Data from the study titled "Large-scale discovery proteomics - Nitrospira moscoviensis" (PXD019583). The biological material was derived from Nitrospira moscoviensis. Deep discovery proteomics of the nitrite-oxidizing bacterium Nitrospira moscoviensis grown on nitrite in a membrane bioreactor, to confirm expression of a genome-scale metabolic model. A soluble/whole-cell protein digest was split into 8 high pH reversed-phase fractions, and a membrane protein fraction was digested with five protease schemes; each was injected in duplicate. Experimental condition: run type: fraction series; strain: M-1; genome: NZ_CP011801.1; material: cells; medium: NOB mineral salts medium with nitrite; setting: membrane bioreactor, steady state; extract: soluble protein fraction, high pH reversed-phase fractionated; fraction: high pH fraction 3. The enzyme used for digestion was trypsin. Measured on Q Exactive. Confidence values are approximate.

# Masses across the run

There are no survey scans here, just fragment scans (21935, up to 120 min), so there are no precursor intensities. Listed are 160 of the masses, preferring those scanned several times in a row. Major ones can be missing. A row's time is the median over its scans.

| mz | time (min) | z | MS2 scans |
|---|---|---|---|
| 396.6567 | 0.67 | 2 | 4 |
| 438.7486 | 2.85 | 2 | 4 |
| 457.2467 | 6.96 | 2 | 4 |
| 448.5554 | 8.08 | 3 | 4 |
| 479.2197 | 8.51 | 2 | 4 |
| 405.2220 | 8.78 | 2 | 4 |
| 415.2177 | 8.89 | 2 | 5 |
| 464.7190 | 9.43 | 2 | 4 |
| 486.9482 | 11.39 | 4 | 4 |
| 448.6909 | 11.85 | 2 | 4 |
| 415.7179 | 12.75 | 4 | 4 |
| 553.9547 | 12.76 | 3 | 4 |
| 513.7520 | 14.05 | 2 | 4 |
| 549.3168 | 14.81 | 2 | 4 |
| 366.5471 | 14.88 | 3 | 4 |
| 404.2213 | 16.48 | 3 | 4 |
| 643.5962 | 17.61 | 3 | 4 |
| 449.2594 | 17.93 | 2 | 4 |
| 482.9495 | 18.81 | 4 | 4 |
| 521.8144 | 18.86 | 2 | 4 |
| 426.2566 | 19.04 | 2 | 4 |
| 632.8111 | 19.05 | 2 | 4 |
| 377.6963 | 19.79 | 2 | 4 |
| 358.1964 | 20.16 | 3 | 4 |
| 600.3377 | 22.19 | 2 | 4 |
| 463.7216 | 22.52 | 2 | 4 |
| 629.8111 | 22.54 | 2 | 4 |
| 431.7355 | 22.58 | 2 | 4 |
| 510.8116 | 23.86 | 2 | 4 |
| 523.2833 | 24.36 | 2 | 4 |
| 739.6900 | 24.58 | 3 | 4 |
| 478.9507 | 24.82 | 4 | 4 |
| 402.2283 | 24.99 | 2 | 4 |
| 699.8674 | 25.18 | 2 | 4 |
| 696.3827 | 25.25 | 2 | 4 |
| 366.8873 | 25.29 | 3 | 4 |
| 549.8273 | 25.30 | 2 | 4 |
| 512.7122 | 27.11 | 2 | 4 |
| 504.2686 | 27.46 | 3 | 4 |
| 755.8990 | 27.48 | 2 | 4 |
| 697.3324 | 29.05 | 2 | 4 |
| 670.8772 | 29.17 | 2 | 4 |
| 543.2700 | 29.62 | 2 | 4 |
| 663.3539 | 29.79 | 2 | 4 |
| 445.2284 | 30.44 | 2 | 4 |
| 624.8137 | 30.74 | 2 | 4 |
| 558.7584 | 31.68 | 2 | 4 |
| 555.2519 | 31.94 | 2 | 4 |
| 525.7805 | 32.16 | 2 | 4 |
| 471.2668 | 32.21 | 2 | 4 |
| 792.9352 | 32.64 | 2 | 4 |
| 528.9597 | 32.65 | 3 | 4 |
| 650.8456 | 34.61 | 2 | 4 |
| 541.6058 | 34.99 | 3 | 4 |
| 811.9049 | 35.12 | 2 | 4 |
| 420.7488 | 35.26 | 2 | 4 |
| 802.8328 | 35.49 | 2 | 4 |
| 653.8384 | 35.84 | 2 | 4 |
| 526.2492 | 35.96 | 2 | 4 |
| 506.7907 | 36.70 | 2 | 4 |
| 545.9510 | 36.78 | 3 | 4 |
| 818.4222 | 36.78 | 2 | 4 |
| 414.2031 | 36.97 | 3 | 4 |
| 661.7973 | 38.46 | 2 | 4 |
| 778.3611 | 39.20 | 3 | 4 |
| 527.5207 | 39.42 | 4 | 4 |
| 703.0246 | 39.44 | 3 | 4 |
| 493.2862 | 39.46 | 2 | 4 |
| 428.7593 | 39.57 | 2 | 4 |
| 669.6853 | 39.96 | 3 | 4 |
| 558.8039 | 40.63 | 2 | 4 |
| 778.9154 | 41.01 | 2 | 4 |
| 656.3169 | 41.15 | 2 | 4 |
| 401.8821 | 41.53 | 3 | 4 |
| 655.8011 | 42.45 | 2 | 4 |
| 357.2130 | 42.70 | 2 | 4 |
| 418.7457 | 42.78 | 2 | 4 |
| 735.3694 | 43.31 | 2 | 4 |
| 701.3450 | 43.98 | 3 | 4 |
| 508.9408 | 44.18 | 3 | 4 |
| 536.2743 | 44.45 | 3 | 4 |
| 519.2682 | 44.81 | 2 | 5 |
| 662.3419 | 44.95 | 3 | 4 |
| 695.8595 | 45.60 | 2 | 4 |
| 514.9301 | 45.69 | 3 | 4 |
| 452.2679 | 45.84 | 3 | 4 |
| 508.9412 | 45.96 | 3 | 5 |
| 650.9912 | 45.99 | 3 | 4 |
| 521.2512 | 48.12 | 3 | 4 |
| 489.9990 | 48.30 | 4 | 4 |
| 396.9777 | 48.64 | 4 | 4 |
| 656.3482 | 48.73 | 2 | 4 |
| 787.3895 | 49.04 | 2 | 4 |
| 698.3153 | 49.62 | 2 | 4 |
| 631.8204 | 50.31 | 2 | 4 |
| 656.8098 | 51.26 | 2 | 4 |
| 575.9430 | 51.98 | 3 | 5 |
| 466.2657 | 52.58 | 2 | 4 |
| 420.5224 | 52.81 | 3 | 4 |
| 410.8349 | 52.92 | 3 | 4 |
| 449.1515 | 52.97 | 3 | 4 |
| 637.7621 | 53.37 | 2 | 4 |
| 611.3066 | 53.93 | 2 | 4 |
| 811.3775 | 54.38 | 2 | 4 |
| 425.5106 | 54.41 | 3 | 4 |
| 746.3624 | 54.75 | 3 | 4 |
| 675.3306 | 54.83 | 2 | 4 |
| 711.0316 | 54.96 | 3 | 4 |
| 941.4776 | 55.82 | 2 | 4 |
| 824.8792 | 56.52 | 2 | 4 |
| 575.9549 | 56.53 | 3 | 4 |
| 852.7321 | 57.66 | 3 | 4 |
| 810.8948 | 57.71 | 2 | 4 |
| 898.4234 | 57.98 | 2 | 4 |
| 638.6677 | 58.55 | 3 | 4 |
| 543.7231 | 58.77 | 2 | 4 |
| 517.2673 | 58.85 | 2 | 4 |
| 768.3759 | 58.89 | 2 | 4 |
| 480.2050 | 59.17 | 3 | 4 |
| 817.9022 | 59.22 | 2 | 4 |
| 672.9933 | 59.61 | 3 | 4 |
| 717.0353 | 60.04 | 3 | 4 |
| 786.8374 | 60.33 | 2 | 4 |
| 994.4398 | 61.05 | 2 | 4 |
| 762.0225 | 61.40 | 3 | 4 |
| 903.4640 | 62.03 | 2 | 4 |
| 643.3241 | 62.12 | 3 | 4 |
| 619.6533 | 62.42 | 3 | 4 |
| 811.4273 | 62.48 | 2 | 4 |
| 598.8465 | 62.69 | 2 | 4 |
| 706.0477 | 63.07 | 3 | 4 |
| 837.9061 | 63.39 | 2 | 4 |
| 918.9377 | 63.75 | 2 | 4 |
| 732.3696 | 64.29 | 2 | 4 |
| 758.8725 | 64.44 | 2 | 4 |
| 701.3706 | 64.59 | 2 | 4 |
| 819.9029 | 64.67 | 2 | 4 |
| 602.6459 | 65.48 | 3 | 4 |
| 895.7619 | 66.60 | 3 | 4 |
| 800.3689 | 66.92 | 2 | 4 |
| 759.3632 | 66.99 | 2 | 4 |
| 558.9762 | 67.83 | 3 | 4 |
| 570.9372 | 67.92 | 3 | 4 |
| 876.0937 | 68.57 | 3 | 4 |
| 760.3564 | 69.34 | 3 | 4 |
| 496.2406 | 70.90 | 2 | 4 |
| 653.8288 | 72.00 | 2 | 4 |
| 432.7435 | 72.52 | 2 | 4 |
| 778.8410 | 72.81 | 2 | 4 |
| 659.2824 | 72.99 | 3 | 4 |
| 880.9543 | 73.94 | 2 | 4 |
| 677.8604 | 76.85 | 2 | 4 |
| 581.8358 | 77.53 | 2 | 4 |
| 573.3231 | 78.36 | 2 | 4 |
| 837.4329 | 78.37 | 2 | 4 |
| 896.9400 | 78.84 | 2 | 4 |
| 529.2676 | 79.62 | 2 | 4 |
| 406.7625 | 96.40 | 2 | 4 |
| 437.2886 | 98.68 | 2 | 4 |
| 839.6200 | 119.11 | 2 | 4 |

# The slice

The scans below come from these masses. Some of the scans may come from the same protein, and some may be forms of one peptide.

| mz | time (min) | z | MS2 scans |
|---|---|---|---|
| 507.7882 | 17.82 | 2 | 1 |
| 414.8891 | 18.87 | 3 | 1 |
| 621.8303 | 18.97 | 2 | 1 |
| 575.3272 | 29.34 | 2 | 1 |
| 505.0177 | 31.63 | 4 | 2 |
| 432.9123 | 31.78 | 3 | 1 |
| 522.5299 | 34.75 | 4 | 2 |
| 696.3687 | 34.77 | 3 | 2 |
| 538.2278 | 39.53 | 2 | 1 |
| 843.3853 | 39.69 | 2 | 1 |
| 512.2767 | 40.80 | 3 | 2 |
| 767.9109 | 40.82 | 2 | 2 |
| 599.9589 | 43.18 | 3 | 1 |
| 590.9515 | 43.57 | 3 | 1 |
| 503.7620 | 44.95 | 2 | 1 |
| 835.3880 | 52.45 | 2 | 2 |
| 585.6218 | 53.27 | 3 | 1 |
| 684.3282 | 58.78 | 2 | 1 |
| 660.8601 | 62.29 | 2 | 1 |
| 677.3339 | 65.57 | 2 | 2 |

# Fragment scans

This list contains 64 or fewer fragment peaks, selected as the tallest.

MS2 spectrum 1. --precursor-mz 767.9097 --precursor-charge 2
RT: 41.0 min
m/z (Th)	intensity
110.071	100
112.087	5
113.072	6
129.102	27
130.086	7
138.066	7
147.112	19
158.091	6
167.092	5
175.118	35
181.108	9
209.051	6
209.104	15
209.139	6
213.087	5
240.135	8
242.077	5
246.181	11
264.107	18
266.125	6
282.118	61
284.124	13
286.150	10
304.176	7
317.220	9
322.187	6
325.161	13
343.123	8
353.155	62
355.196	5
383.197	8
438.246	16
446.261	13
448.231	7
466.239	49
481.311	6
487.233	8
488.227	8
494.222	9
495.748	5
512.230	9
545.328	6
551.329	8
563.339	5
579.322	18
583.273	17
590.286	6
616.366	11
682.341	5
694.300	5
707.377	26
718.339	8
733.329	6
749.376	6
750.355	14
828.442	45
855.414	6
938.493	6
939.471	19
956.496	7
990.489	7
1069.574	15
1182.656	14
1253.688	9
Candidate: SGHALLQPDAVEAVK (prob. 99%)
Source protein: hydroxymethylpyrimidine kinase (thiD, A0A0K2G988)
Peak annotations:
Imm-H	110.07
y1-H2O	129.10
y1-NH3	130.09
y1	147.11
internal HA-CO	181.11
internal HA	209.10
internal PD	213.09
y2	246.18
b3-H2O	264.11
internal GHA	266.13
b3	282.12
internal PDA	284.12
y3	317.22
internal HAL	322.19
a4	325.16
b4	353.16
a5	438.25
y4	446.26
b5-H2O	448.23
b5	466.24
b10-NH3(2+)	487.23
b10(2+)	495.75
internal PDAVE	512.23
y5	545.33
a6	551.33
b6	579.32
y6	616.37
b7	707.38
y8	828.44
y9-H2O	938.49
y9-NH3	939.47
y9	956.50
b10	990.49
y10	1069.57
y11	1182.66
y12	1253.69

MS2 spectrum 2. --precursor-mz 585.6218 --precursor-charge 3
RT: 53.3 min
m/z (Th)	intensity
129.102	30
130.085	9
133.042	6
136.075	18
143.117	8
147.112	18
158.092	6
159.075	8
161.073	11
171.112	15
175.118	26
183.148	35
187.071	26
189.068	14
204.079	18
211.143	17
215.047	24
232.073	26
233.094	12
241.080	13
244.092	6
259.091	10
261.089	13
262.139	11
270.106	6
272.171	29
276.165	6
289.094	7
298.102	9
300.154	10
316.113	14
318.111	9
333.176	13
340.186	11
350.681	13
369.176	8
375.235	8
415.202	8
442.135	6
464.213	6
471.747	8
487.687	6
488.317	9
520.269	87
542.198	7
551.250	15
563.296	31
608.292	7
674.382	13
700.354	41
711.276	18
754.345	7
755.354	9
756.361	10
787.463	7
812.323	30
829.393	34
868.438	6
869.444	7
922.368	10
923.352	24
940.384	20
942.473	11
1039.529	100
Candidate: LGMEEGVPIEHGMVTR (prob. 99%)
Source protein: Protein translocase subunit SecA (secA, A0A0K2G7Q5)
Peak annotations:
a2	143.12
y1-NH3	158.09
b2	171.11
y1	175.12
y2	276.17
internal EEG-H2O	298.10
internal EEG	316.11
internal GME	318.11
internal PIE	340.19
y6(2+)	350.68
y3	375.24
y7(2+)	415.20
y8(2+)	471.75
y9(2+)	520.27
y5	563.30
y6	700.35
y7	829.39
y8	942.47
y9	1039.53

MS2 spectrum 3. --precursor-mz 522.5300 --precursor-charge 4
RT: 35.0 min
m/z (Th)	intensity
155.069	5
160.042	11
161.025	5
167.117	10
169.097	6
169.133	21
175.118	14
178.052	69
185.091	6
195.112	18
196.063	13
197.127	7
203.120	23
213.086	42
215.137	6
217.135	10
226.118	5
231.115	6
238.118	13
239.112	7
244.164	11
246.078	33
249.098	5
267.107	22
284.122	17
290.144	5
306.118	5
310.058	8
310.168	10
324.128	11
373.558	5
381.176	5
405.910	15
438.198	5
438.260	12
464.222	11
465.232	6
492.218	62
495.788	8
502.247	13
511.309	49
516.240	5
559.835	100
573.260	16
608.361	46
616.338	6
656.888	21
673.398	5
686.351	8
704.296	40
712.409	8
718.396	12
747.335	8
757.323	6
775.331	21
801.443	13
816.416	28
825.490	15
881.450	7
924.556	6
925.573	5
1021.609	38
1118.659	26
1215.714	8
Candidate: HEGPAPDAPPPPVISRPQPK (prob. 99%)
Source protein: Protein translocase subunit SecA (secA, A0A0K2G7Q5)
Peak annotations:
internal PP-CO	167.12
internal PA	169.10
internal PV-CO	169.13
internal PD-CO	185.09
internal PP	195.11
internal PV	197.13
internal PD	213.09
internal PQ	226.12
a2	239.11
y2	244.16
b2-H2O	249.10
b2	267.11
internal EGP	284.12
b3-H2O	306.12
b3	324.13
y10(3+)	373.56
internal PAPD	381.18
y11(3+)	405.91
y12(3+)	438.26
a5	464.22
b5	492.22
y9(2+)	511.31
y10(2+)	559.84
y11(2+)	608.36
y12(2+)	656.89
b7	704.30
y6	712.41
a8	747.34
b8-H2O	757.32
b8	775.33
y7	825.49
y8	924.56
y9	1021.61
y10	1118.66
y11	1215.71

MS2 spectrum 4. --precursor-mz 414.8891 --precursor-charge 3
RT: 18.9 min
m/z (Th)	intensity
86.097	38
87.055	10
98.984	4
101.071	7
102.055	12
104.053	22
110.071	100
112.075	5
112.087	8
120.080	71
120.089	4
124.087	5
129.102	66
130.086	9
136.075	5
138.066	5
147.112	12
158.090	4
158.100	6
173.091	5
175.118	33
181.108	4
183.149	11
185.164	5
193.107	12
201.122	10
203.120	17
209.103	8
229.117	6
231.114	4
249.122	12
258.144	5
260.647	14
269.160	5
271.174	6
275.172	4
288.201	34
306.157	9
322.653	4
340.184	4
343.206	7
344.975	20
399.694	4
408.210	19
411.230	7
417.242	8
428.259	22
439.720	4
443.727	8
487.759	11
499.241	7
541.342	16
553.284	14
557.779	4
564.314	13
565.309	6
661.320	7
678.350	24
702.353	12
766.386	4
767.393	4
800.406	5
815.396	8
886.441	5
Candidate: KVEAHNFEIR (prob. 99%)
Source protein: Protein translocase subunit SecA (secA, A0A0K2G7Q5)
Peak annotations:
Imm-L/I	86.10
Imm-N	87.06
Imm-E	102.06
Imm-H	110.07
Imm-R-NH3	112.09
Imm-F	120.08
y1-NH3	158.09
y1	175.12
internal AH-CO	181.11
internal VE-CO	201.12
internal AH	209.10
internal VE	229.12
y2-NH3	271.17
y2	288.20
b6(2+)	340.18
y6-NH3(2+)	399.69
y6(2+)	408.21
b4-NH3	411.23
y3	417.24
b4	428.26
y7(2+)	443.73
y8-H2O(2+)	499.24
y9(2+)	557.78
y4	564.31
b5	565.31
y5-NH3	661.32
y5	678.35
y6	815.40
y7	886.44

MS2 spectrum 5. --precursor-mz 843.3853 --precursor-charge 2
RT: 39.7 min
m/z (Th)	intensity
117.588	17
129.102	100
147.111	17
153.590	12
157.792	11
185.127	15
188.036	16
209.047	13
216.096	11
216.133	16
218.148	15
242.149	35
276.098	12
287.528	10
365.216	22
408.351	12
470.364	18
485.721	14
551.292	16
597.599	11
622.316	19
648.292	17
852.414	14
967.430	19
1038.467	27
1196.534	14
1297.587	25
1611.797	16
Candidate: LAGM(ox)TGTADTEAGEFAK (prob. 99%)
Source protein: Protein translocase subunit SecA (secA, A0A0K2G7Q5)
Peak annotations:
y1-H2O	129.10
y1	147.11
b2	185.13
y2	218.15
b3	242.15
internal AGM(ox)	276.10
y3	365.22
y6	622.32
b7	648.29
y8	852.41
y9	967.43
y10	1038.47
y12	1196.53
y13	1297.59

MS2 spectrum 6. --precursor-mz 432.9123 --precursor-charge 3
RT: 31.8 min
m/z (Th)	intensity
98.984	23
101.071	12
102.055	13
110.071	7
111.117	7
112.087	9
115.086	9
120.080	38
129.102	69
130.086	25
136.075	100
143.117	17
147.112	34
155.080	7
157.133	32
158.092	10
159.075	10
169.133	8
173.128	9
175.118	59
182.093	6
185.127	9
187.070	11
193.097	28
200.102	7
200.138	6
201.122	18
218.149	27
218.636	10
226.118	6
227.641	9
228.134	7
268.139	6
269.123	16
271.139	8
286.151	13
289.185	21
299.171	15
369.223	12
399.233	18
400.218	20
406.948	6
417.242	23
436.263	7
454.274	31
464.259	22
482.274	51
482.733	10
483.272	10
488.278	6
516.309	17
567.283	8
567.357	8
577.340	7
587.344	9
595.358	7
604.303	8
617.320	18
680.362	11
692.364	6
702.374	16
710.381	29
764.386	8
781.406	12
Candidate: ERPVLDAVQAAK (prob. 99%)
Source protein: hydroxymethylpyrimidine kinase (thiD, A0A0K2G988)
Peak annotations:
Imm-Q	101.07
a1	102.06
Imm-R-NH3	112.09
y1-H2O	129.10
y1-NH3	130.09
y1	147.11
y2-H2O	200.14
y2-NH3	201.12
y2	218.15
b2-H2O	268.14
b2-NH3	269.12
internal QAA	271.14
b2	286.15
y3	289.19
internal AVQ	299.17
y8-H2O(2+)	399.23
y4-NH3	400.22
y4	417.24
a4	454.27
b4-H2O	464.26
b4	482.27
y5	516.31
a5	567.36
b5-H2O	577.34
y6	587.34
b5	595.36
b6-H2O	692.36
y7	702.37
b6	710.38
b7-NH3	764.39
b7	781.41

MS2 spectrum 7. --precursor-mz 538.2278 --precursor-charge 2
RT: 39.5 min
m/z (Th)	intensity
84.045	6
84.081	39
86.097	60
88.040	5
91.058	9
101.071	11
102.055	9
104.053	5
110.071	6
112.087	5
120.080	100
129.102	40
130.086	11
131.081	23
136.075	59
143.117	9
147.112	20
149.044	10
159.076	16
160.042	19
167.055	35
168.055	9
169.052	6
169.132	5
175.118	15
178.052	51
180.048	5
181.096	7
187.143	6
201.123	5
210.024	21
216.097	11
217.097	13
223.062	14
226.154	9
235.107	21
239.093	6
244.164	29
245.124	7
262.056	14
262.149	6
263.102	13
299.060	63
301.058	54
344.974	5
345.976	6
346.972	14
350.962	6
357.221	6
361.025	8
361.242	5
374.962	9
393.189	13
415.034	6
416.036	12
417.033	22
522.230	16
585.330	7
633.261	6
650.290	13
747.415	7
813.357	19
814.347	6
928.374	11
Candidate: FDYQEMSR (prob. 99%)
Source protein: Putative ABC transporter, auxiliary component, ATP-dependent toluene efflux transporter (NITMOv2_0724, A0A0K2G898)
Peak annotations:
Imm-E-H2O	84.05
Imm-D	88.04
Imm-Q	101.07
Imm-E	102.06
Imm-M	104.05
Imm-R-NH3	112.09
Imm-F	120.08
Imm-Y	136.08
y1	175.12
a2	235.11
y2-NH3	245.12
y2	262.15
b2	263.10
y3	393.19
y4	522.23
y5-NH3	633.26
y5	650.29
y6	813.36
y7	928.37

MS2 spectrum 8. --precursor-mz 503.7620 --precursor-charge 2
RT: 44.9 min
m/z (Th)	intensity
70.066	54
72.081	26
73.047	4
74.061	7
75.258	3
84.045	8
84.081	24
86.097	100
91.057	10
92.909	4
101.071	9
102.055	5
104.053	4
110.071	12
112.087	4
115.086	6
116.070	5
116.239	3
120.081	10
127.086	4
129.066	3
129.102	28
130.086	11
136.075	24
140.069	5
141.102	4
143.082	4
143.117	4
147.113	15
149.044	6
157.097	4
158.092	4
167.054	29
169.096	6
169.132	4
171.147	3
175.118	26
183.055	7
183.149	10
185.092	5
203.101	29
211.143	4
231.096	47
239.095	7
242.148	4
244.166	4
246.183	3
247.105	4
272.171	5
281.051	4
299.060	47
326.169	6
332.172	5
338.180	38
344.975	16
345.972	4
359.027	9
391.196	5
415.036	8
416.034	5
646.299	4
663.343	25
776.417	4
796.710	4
Candidate: TEIPLDYR (prob. 95%)
Source protein: Putative ABC transporter, auxiliary component, ATP-dependent toluene efflux transporter (NITMOv2_0724, A0A0K2G898)
Peak annotations:
Imm-P	70.07
a1	74.06
Imm-E-H2O	84.05
Imm-L/I	86.10
Imm-E	102.06
Imm-R-NH3	112.09
Imm-Y	136.08
y1-NH3	158.09
y1	175.12
internal IP-CO	183.15
a2	203.10
internal IP	211.14
b2	231.10
b3-H2O	326.17
y5(2+)	332.17
y2	338.18
y5	663.34

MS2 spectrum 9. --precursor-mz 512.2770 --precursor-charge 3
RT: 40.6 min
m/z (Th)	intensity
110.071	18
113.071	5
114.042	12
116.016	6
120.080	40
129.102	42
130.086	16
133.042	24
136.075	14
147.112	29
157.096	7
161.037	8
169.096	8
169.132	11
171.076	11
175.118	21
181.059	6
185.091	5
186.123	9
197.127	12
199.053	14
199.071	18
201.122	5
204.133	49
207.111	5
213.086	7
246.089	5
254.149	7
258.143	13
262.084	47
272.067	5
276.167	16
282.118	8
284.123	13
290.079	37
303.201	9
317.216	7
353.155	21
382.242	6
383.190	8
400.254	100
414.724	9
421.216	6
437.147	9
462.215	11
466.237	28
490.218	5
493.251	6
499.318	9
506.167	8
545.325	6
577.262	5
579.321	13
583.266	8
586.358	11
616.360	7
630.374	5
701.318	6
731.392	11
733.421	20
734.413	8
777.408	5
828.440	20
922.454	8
Same neutral mass as scan 1, at another charge and at about the same time. The peaks in common include that scan's b4, b5, b6, y1, y3, y5, y6 and y8.
Candidate: SGHALLQPDAVEAVK (prob. 99%)
Source protein: hydroxymethylpyrimidine kinase (thiD, A0A0K2G988)
Peak annotations:
Imm-H	110.07
y1-H2O	129.10
y1-NH3	130.09
y1	147.11
b3	282.12
internal PDA	284.12
y3	317.22
b4	353.16
internal PDAV	383.19
y8(2+)	414.72
b5	466.24
y5	545.33
b6	579.32
internal PDAVEA	583.27
y6	616.36
y7	731.39
y8	828.44

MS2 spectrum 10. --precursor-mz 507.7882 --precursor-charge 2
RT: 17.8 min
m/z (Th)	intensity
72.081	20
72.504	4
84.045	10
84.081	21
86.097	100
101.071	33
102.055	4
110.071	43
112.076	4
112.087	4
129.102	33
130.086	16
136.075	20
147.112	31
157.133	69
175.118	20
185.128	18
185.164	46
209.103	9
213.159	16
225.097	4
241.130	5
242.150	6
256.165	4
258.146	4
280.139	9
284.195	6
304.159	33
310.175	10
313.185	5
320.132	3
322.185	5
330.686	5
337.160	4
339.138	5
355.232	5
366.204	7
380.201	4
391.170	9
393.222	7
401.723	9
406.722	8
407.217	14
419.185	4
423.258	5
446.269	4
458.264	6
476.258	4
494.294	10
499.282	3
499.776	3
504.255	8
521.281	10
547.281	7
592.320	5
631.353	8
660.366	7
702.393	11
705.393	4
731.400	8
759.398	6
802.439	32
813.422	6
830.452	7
Candidate: ALQAHALYK (prob. 99%)
Source protein: Protein translocase subunit SecA (secA, A0A0K2G7Q5)
Peak annotations:
Imm-Q-NH3	84.05
Imm-K-NH3	84.08
Imm-L/I	86.10
Imm-Q	101.07
Imm-H	110.07
y1-H2O	129.10
y1-NH3	130.09
Imm-Y	136.08
y1	147.11
a2	157.13
b2	185.13
internal AH	209.10
internal LQ	242.15
internal AHA	280.14
y2	310.18
b3	313.19
internal HAL	322.19
internal QAH	337.16
internal AHAL	393.22
y7-NH3(2+)	407.22
y3	423.26
y4	494.29
p-NH3(2+)	499.28
b5-NH3	504.26
b5	521.28
b6	592.32
y5	631.35
y6	702.39
b7	705.39
y7-NH3	813.42
y7	830.45
Likely interfering peptide: VIAALKDER [z=2] - y1 175.12, b2 213.16, b3 284.20, y2 304.16, b4 355.23, y3 419.19, y4 547.28, y5 660.37, y6 731.40, y7 802.44

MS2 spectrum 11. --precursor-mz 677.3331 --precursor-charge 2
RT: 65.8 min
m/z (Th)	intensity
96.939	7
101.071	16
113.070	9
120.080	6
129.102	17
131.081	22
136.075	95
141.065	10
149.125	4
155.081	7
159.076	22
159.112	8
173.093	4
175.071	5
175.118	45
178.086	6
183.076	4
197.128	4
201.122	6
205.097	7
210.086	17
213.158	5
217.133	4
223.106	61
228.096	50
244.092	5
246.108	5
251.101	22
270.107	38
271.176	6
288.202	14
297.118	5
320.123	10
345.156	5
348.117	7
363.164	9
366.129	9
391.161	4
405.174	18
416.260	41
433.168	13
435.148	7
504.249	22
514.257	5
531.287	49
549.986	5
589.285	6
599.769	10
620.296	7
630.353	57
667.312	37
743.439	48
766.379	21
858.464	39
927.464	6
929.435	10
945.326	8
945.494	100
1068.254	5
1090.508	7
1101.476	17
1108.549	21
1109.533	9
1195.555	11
Candidate: ASSYSDLVDQLR (prob. 99%)
Source protein: Putative ABC transporter, auxiliary component, ATP-dependent toluene efflux transporter (NITMOv2_0724, A0A0K2G898)
Peak annotations:
Imm-Q	101.07
a2	131.08
Imm-Y	136.08
b2-H2O	141.07
b2	159.08
internal SS	175.07
y1	175.12
internal LV	213.16
internal SY-CO	223.11
b3-H2O	228.10
internal DQ	244.09
b3	246.11
internal SY	251.10
y2-NH3	271.18
y2	288.20
internal YSD-H2O	348.12
internal YSD	366.13
b4-H2O	391.16
y3	416.26
y4-NH3	514.26
y4	531.29
y5	630.35
y6	743.44
y7	858.46
y8	945.49
y9	1108.55

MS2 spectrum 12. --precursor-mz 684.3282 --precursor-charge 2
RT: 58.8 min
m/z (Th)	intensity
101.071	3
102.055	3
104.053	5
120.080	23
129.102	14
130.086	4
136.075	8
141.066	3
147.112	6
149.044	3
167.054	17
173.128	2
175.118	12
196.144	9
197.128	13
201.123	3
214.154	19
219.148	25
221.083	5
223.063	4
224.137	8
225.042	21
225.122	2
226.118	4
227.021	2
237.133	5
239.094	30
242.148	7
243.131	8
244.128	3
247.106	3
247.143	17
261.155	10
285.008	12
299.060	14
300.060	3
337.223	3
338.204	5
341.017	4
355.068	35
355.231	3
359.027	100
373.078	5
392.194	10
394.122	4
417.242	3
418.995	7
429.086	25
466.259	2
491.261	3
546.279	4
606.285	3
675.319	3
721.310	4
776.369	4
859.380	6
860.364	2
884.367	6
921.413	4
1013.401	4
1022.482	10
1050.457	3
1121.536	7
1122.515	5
Candidate: QLLEYDDVMNK (prob. 99%)
Source protein: Protein translocase subunit SecA (secA, A0A0K2G7Q5)
Peak annotations:
a1	101.07
Imm-E	102.06
Imm-M	104.05
y1-H2O	129.10
y1-NH3	130.09
Imm-Y	136.08
y1	147.11
a2	214.15
b2-H2O	224.14
b2-NH3	225.12
b2	242.15
y2-NH3	244.13
y2	261.16
b3-H2O	337.22
b3-NH3	338.20
b3	355.23
y3	392.19
internal YDD	394.12
b4-H2O	466.26
y4	491.26
y5	606.29
p-H2O(2+)	675.32
y6	721.31
b7-H2O	859.38
b7-NH3	860.36
y7	884.37
y8	1013.40

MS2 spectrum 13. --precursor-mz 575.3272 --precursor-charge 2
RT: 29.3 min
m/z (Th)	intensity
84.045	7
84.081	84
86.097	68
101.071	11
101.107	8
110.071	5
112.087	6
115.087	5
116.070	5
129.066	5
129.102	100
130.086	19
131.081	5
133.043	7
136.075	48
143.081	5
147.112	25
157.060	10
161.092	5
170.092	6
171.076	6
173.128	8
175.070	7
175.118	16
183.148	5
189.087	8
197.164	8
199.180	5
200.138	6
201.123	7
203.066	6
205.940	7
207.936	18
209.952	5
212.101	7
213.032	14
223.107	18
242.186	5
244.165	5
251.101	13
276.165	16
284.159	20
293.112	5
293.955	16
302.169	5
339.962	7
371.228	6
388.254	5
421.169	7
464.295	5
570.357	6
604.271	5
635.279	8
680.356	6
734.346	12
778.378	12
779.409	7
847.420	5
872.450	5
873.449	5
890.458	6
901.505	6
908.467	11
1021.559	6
Candidate: KLEVYEQIK (prob. 99%)
Source protein: Protein translocase subunit SecA (secA, A0A0K2G7Q5)
Peak annotations:
Imm-E-H2O	84.05
Imm-K-NH3	84.08
Imm-L/I	86.10
Imm-Q	101.07
a1	101.11
y1-H2O	129.10
y1-NH3	130.09
Imm-Y	136.08
y1	147.11
b2	242.19
b3	371.23
y3	388.25
internal YEQ	421.17
y5	680.36
b7-H2O	872.45
b7-H2O 13C	873.45
b7	890.46
y7	908.47
y8	1021.56

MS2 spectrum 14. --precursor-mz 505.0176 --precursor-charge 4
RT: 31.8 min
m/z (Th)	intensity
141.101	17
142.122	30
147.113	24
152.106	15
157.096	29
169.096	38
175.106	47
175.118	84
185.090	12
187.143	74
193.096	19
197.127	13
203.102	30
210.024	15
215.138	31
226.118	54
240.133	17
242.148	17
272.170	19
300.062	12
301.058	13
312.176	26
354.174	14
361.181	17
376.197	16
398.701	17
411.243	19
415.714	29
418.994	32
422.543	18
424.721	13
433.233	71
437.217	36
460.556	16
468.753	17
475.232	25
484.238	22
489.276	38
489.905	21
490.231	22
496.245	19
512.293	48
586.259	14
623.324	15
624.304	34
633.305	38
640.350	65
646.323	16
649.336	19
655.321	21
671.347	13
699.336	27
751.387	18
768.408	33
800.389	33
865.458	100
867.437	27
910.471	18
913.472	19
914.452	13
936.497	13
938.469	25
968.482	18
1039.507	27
Candidate: LTLNRGEEPAAPQQTVHR (prob. 99%)
Source protein: Protein translocase subunit SecA (secA, A0A0K2G7Q5)
Peak annotations:
y1	175.12
a2	187.14
b2-H2O	197.13
b2	215.14
internal PAA	240.13
y2	312.18
internal PQQ	354.17
y6-NH3(2+)	376.20
y3	411.24
y7-NH3(2+)	424.72
y7(2+)	433.23
y8(2+)	468.75
y4	512.29
y5-NH3	623.32
y5	640.35
y6-NH3	751.39
y6	768.41
y7	865.46
b8	913.47
y8	936.50

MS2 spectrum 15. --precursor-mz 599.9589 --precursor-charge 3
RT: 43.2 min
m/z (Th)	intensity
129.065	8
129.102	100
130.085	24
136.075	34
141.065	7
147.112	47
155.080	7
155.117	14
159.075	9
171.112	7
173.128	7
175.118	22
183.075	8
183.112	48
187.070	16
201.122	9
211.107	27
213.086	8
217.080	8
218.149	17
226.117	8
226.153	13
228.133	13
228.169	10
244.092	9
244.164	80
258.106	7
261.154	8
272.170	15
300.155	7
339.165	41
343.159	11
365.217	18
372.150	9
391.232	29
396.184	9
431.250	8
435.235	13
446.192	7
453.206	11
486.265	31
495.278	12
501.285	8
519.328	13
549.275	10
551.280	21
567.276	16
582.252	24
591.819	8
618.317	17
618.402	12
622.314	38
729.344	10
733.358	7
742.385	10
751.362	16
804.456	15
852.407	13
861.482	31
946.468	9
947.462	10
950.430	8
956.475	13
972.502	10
Compared with scan 5, the neutral mass is about 112.10 Da heavier. Recurring here: scan 5's y1, y2, y3, y6 and y8.
Candidate: KLAGMTGTADTEAGEFAK (prob. 90%)
Source protein: Protein translocase subunit SecA (secA, A0A0K2G7Q5)
Peak annotations:
y1-H2O	129.10
y1-NH3	130.09
y1	147.11
y3(2+)	183.11
y2-NH3	201.12
y2	218.15
internal EAG	258.11
y3	365.22
b5	501.29
y5	551.28
y6	622.31
b8-H2O	742.39
y7	751.36
y8	852.41
b10	946.47

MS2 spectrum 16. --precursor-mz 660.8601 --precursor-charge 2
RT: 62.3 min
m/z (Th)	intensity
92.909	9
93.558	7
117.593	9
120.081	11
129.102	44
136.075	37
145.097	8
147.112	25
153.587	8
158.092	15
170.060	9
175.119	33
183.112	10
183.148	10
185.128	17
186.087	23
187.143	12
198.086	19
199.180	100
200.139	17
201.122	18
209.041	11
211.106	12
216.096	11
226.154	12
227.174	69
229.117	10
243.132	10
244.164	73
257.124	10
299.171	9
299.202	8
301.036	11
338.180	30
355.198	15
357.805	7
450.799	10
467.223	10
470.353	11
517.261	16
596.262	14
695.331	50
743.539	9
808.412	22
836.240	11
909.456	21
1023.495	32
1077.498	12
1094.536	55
Candidate: LLANTIVEEYR (prob. 99%)
Source protein: Phosphoribosylformylglycinamidine synthase subunit PurS (purS, A0A0K2GAV8)
Peak annotations:
Imm-Y	136.08
y1-NH3	158.09
y1	175.12
internal LA	185.13
internal AN	186.09
internal NT-H2O	198.09
a2	199.18
internal VE-CO	201.12
internal VE-H2O	211.11
internal NT	216.10
b2	227.17
internal VE	229.12
internal LAN	299.17
y2	338.18
y3	467.22
y4	596.26
y5	695.33
y6	808.41
y7	909.46
y8	1023.50
y9	1094.54

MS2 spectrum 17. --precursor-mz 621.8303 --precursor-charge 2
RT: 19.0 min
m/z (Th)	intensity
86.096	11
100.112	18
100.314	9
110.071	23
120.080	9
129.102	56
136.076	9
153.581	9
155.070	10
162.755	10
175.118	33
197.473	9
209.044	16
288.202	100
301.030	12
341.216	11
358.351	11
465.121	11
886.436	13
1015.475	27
The same neutral mass as scan 4, at another charge and at about the same time. Recurring here: that scan's y1, y2 and y7.
Candidate: KVEAHNFEIR (prob. 90%)
Source protein: Protein translocase subunit SecA (secA, A0A0K2G7Q5)
Peak annotations:
Imm-L/I	86.10
Imm-H	110.07
Imm-F	120.08
y1	175.12
y2	288.20
y7	886.44

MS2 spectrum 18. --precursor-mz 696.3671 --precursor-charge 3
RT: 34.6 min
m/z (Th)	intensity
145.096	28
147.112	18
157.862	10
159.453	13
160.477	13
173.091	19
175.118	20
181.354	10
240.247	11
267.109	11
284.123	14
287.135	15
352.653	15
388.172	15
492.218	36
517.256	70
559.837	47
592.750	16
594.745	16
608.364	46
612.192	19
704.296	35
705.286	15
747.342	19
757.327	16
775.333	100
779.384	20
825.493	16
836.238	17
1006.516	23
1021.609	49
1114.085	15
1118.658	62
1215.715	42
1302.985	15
Same neutral mass as scan 3, in a different charge state and at about the same time. Recurring here: scan 3's b7, b8, y7, y9, y10, y10(2+), y11 and y11(2+).
Candidate: HEGPAPDAPPPPVISRPQPK (prob. 90%)
Source protein: Protein translocase subunit SecA (secA, A0A0K2G7Q5)
Peak annotations:
y1	147.11
b2	267.11
internal EGP	284.12
b7(2+)	352.65
b8(2+)	388.17
b5	492.22
y10(2+)	559.84
y11(2+)	608.36
b7	704.30
a8	747.34
b8-H2O	757.33
b8	775.33
y7	825.49
y9	1021.61
y10	1118.66
y11	1215.72

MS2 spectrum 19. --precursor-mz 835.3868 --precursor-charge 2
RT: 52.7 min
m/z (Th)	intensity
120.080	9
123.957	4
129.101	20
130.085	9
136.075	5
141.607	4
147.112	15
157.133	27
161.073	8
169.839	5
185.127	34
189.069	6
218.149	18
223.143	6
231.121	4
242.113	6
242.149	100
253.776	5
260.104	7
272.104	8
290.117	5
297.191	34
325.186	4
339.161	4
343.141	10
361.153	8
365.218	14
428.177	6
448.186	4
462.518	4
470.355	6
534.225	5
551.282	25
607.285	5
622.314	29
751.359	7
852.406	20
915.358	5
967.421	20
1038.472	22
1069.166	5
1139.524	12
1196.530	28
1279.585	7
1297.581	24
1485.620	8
Relative to scan 5, this peptide measures about 16.00 Da lighter. Recurring here: that scan's y2, y3, y6, y8, y9, y10, y12 and y13.
Candidate: LAGMTGTADTEAGEFAK (prob. 99%)
Source protein: Protein translocase subunit SecA (secA, A0A0K2G7Q5)
Peak annotations:
Imm-F	120.08
y1-H2O	129.10
y1-NH3	130.09
y1	147.11
a2	157.13
internal GM-CO	161.07
b2	185.13
internal GM	189.07
y2	218.15
b3	242.15
internal AGM	260.10
internal GMT-H2O	272.10
internal GMT	290.12
internal AGMT	361.15
y3	365.22
y5	551.28
y6	622.31
y7	751.36
y8	852.41
y9	967.42
y10	1038.47
y11	1139.52
y12	1196.53
y13-H2O	1279.59
y13	1297.58
y15	1485.62

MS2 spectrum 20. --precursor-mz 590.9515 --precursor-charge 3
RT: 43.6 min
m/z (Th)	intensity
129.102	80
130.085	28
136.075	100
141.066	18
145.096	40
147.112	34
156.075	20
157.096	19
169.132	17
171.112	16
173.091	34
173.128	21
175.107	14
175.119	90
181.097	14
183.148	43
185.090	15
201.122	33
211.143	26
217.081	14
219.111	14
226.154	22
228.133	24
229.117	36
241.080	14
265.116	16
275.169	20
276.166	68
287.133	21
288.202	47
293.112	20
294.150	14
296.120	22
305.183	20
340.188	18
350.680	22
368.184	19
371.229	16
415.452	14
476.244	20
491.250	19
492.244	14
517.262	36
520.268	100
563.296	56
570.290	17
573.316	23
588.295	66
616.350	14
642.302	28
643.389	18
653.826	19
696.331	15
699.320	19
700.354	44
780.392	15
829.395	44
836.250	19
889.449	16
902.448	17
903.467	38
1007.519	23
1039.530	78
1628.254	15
Against scan 2, the neutral mass is about 15.99 Da heavier. The peaks in common include that scan's y1, y2, y5, y6, y6(2+), y7, y9 and y9(2+).
Candidate: LGM(ox)EEGVPIEHGMVTR (prob. 90%)
Source protein: Protein translocase subunit SecA (secA, A0A0K2G7Q5)
Peak annotations:
b2	171.11
y1	175.12
y2	276.17
internal PIE	340.19
y6(2+)	350.68
y9(2+)	520.27
y5	563.30
y12-H2O(2+)	653.83
y6	700.35
y7	829.40
y9	1039.53

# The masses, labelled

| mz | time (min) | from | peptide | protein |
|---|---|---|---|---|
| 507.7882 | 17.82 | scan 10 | ALQAHALYK | secA |
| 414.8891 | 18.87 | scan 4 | KVEAHNFEIR | secA |
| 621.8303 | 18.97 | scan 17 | KVEAHNFEIR | secA |
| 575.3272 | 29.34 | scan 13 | KLEVYEQIK | secA |
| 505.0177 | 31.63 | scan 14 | LTLNRGEEPAAPQQTVHR | secA |
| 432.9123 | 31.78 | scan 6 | ERPVLDAVQAAK | thiD |
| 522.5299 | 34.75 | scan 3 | HEGPAPDAPPPPVISRPQPK | secA |
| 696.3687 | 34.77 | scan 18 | HEGPAPDAPPPPVISRPQPK | secA |
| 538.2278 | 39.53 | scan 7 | FDYQEMSR | Putative ABC transporter, auxiliary component, ATP-dependent toluene efflux transporter (A0A0K2G898) |
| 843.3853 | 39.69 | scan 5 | LAGM(ox)TGTADTEAGEFAK | secA |
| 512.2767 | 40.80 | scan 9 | SGHALLQPDAVEAVK | thiD |
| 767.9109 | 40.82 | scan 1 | SGHALLQPDAVEAVK | thiD |
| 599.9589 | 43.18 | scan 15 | KLAGMTGTADTEAGEFAK | secA |
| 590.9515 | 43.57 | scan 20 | LGM(ox)EEGVPIEHGMVTR | secA |
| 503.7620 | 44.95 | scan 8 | TEIPLDYR | Putative ABC transporter, auxiliary component, ATP-dependent toluene efflux transporter (A0A0K2G898) |
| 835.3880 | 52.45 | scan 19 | LAGMTGTADTEAGEFAK | secA |
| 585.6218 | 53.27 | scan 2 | LGMEEGVPIEHGMVTR | secA |
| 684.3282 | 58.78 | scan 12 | QLLEYDDVMNK | secA |
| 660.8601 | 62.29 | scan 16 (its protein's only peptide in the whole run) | LLANTIVEEYR | purS (rests on one peptide) |
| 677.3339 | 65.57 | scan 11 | ASSYSDLVDQLR | Putative ABC transporter, auxiliary component, ATP-dependent toluene efflux transporter (A0A0K2G898) |

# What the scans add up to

- Scans 1, 6 and 9: 2 peptides of hydroxymethylpyrimidine kinase (thiD, A0A0K2G988). These scans cover residues 114-128 and 227-238 of its 266 residues.
- Scans 2, 3, 4, 5, 10, 12, 13, 14, 15, 17, 18, 19 and 20: 9 peptides of Protein translocase subunit SecA (secA, A0A0K2G7Q5). These scans cover residues 314-322, 387-404, 539-547, 619-634, 642-651, 653-663 and 845-882 of its 907 residues.
- Scans 7, 8 and 11: 3 peptides of Putative ABC transporter, auxiliary component, ATP-dependent toluene efflux transporter (NITMOv2_0724, A0A0K2G898). These scans cover residues 85-92, 157-164 and 198-209 of its 220 residues.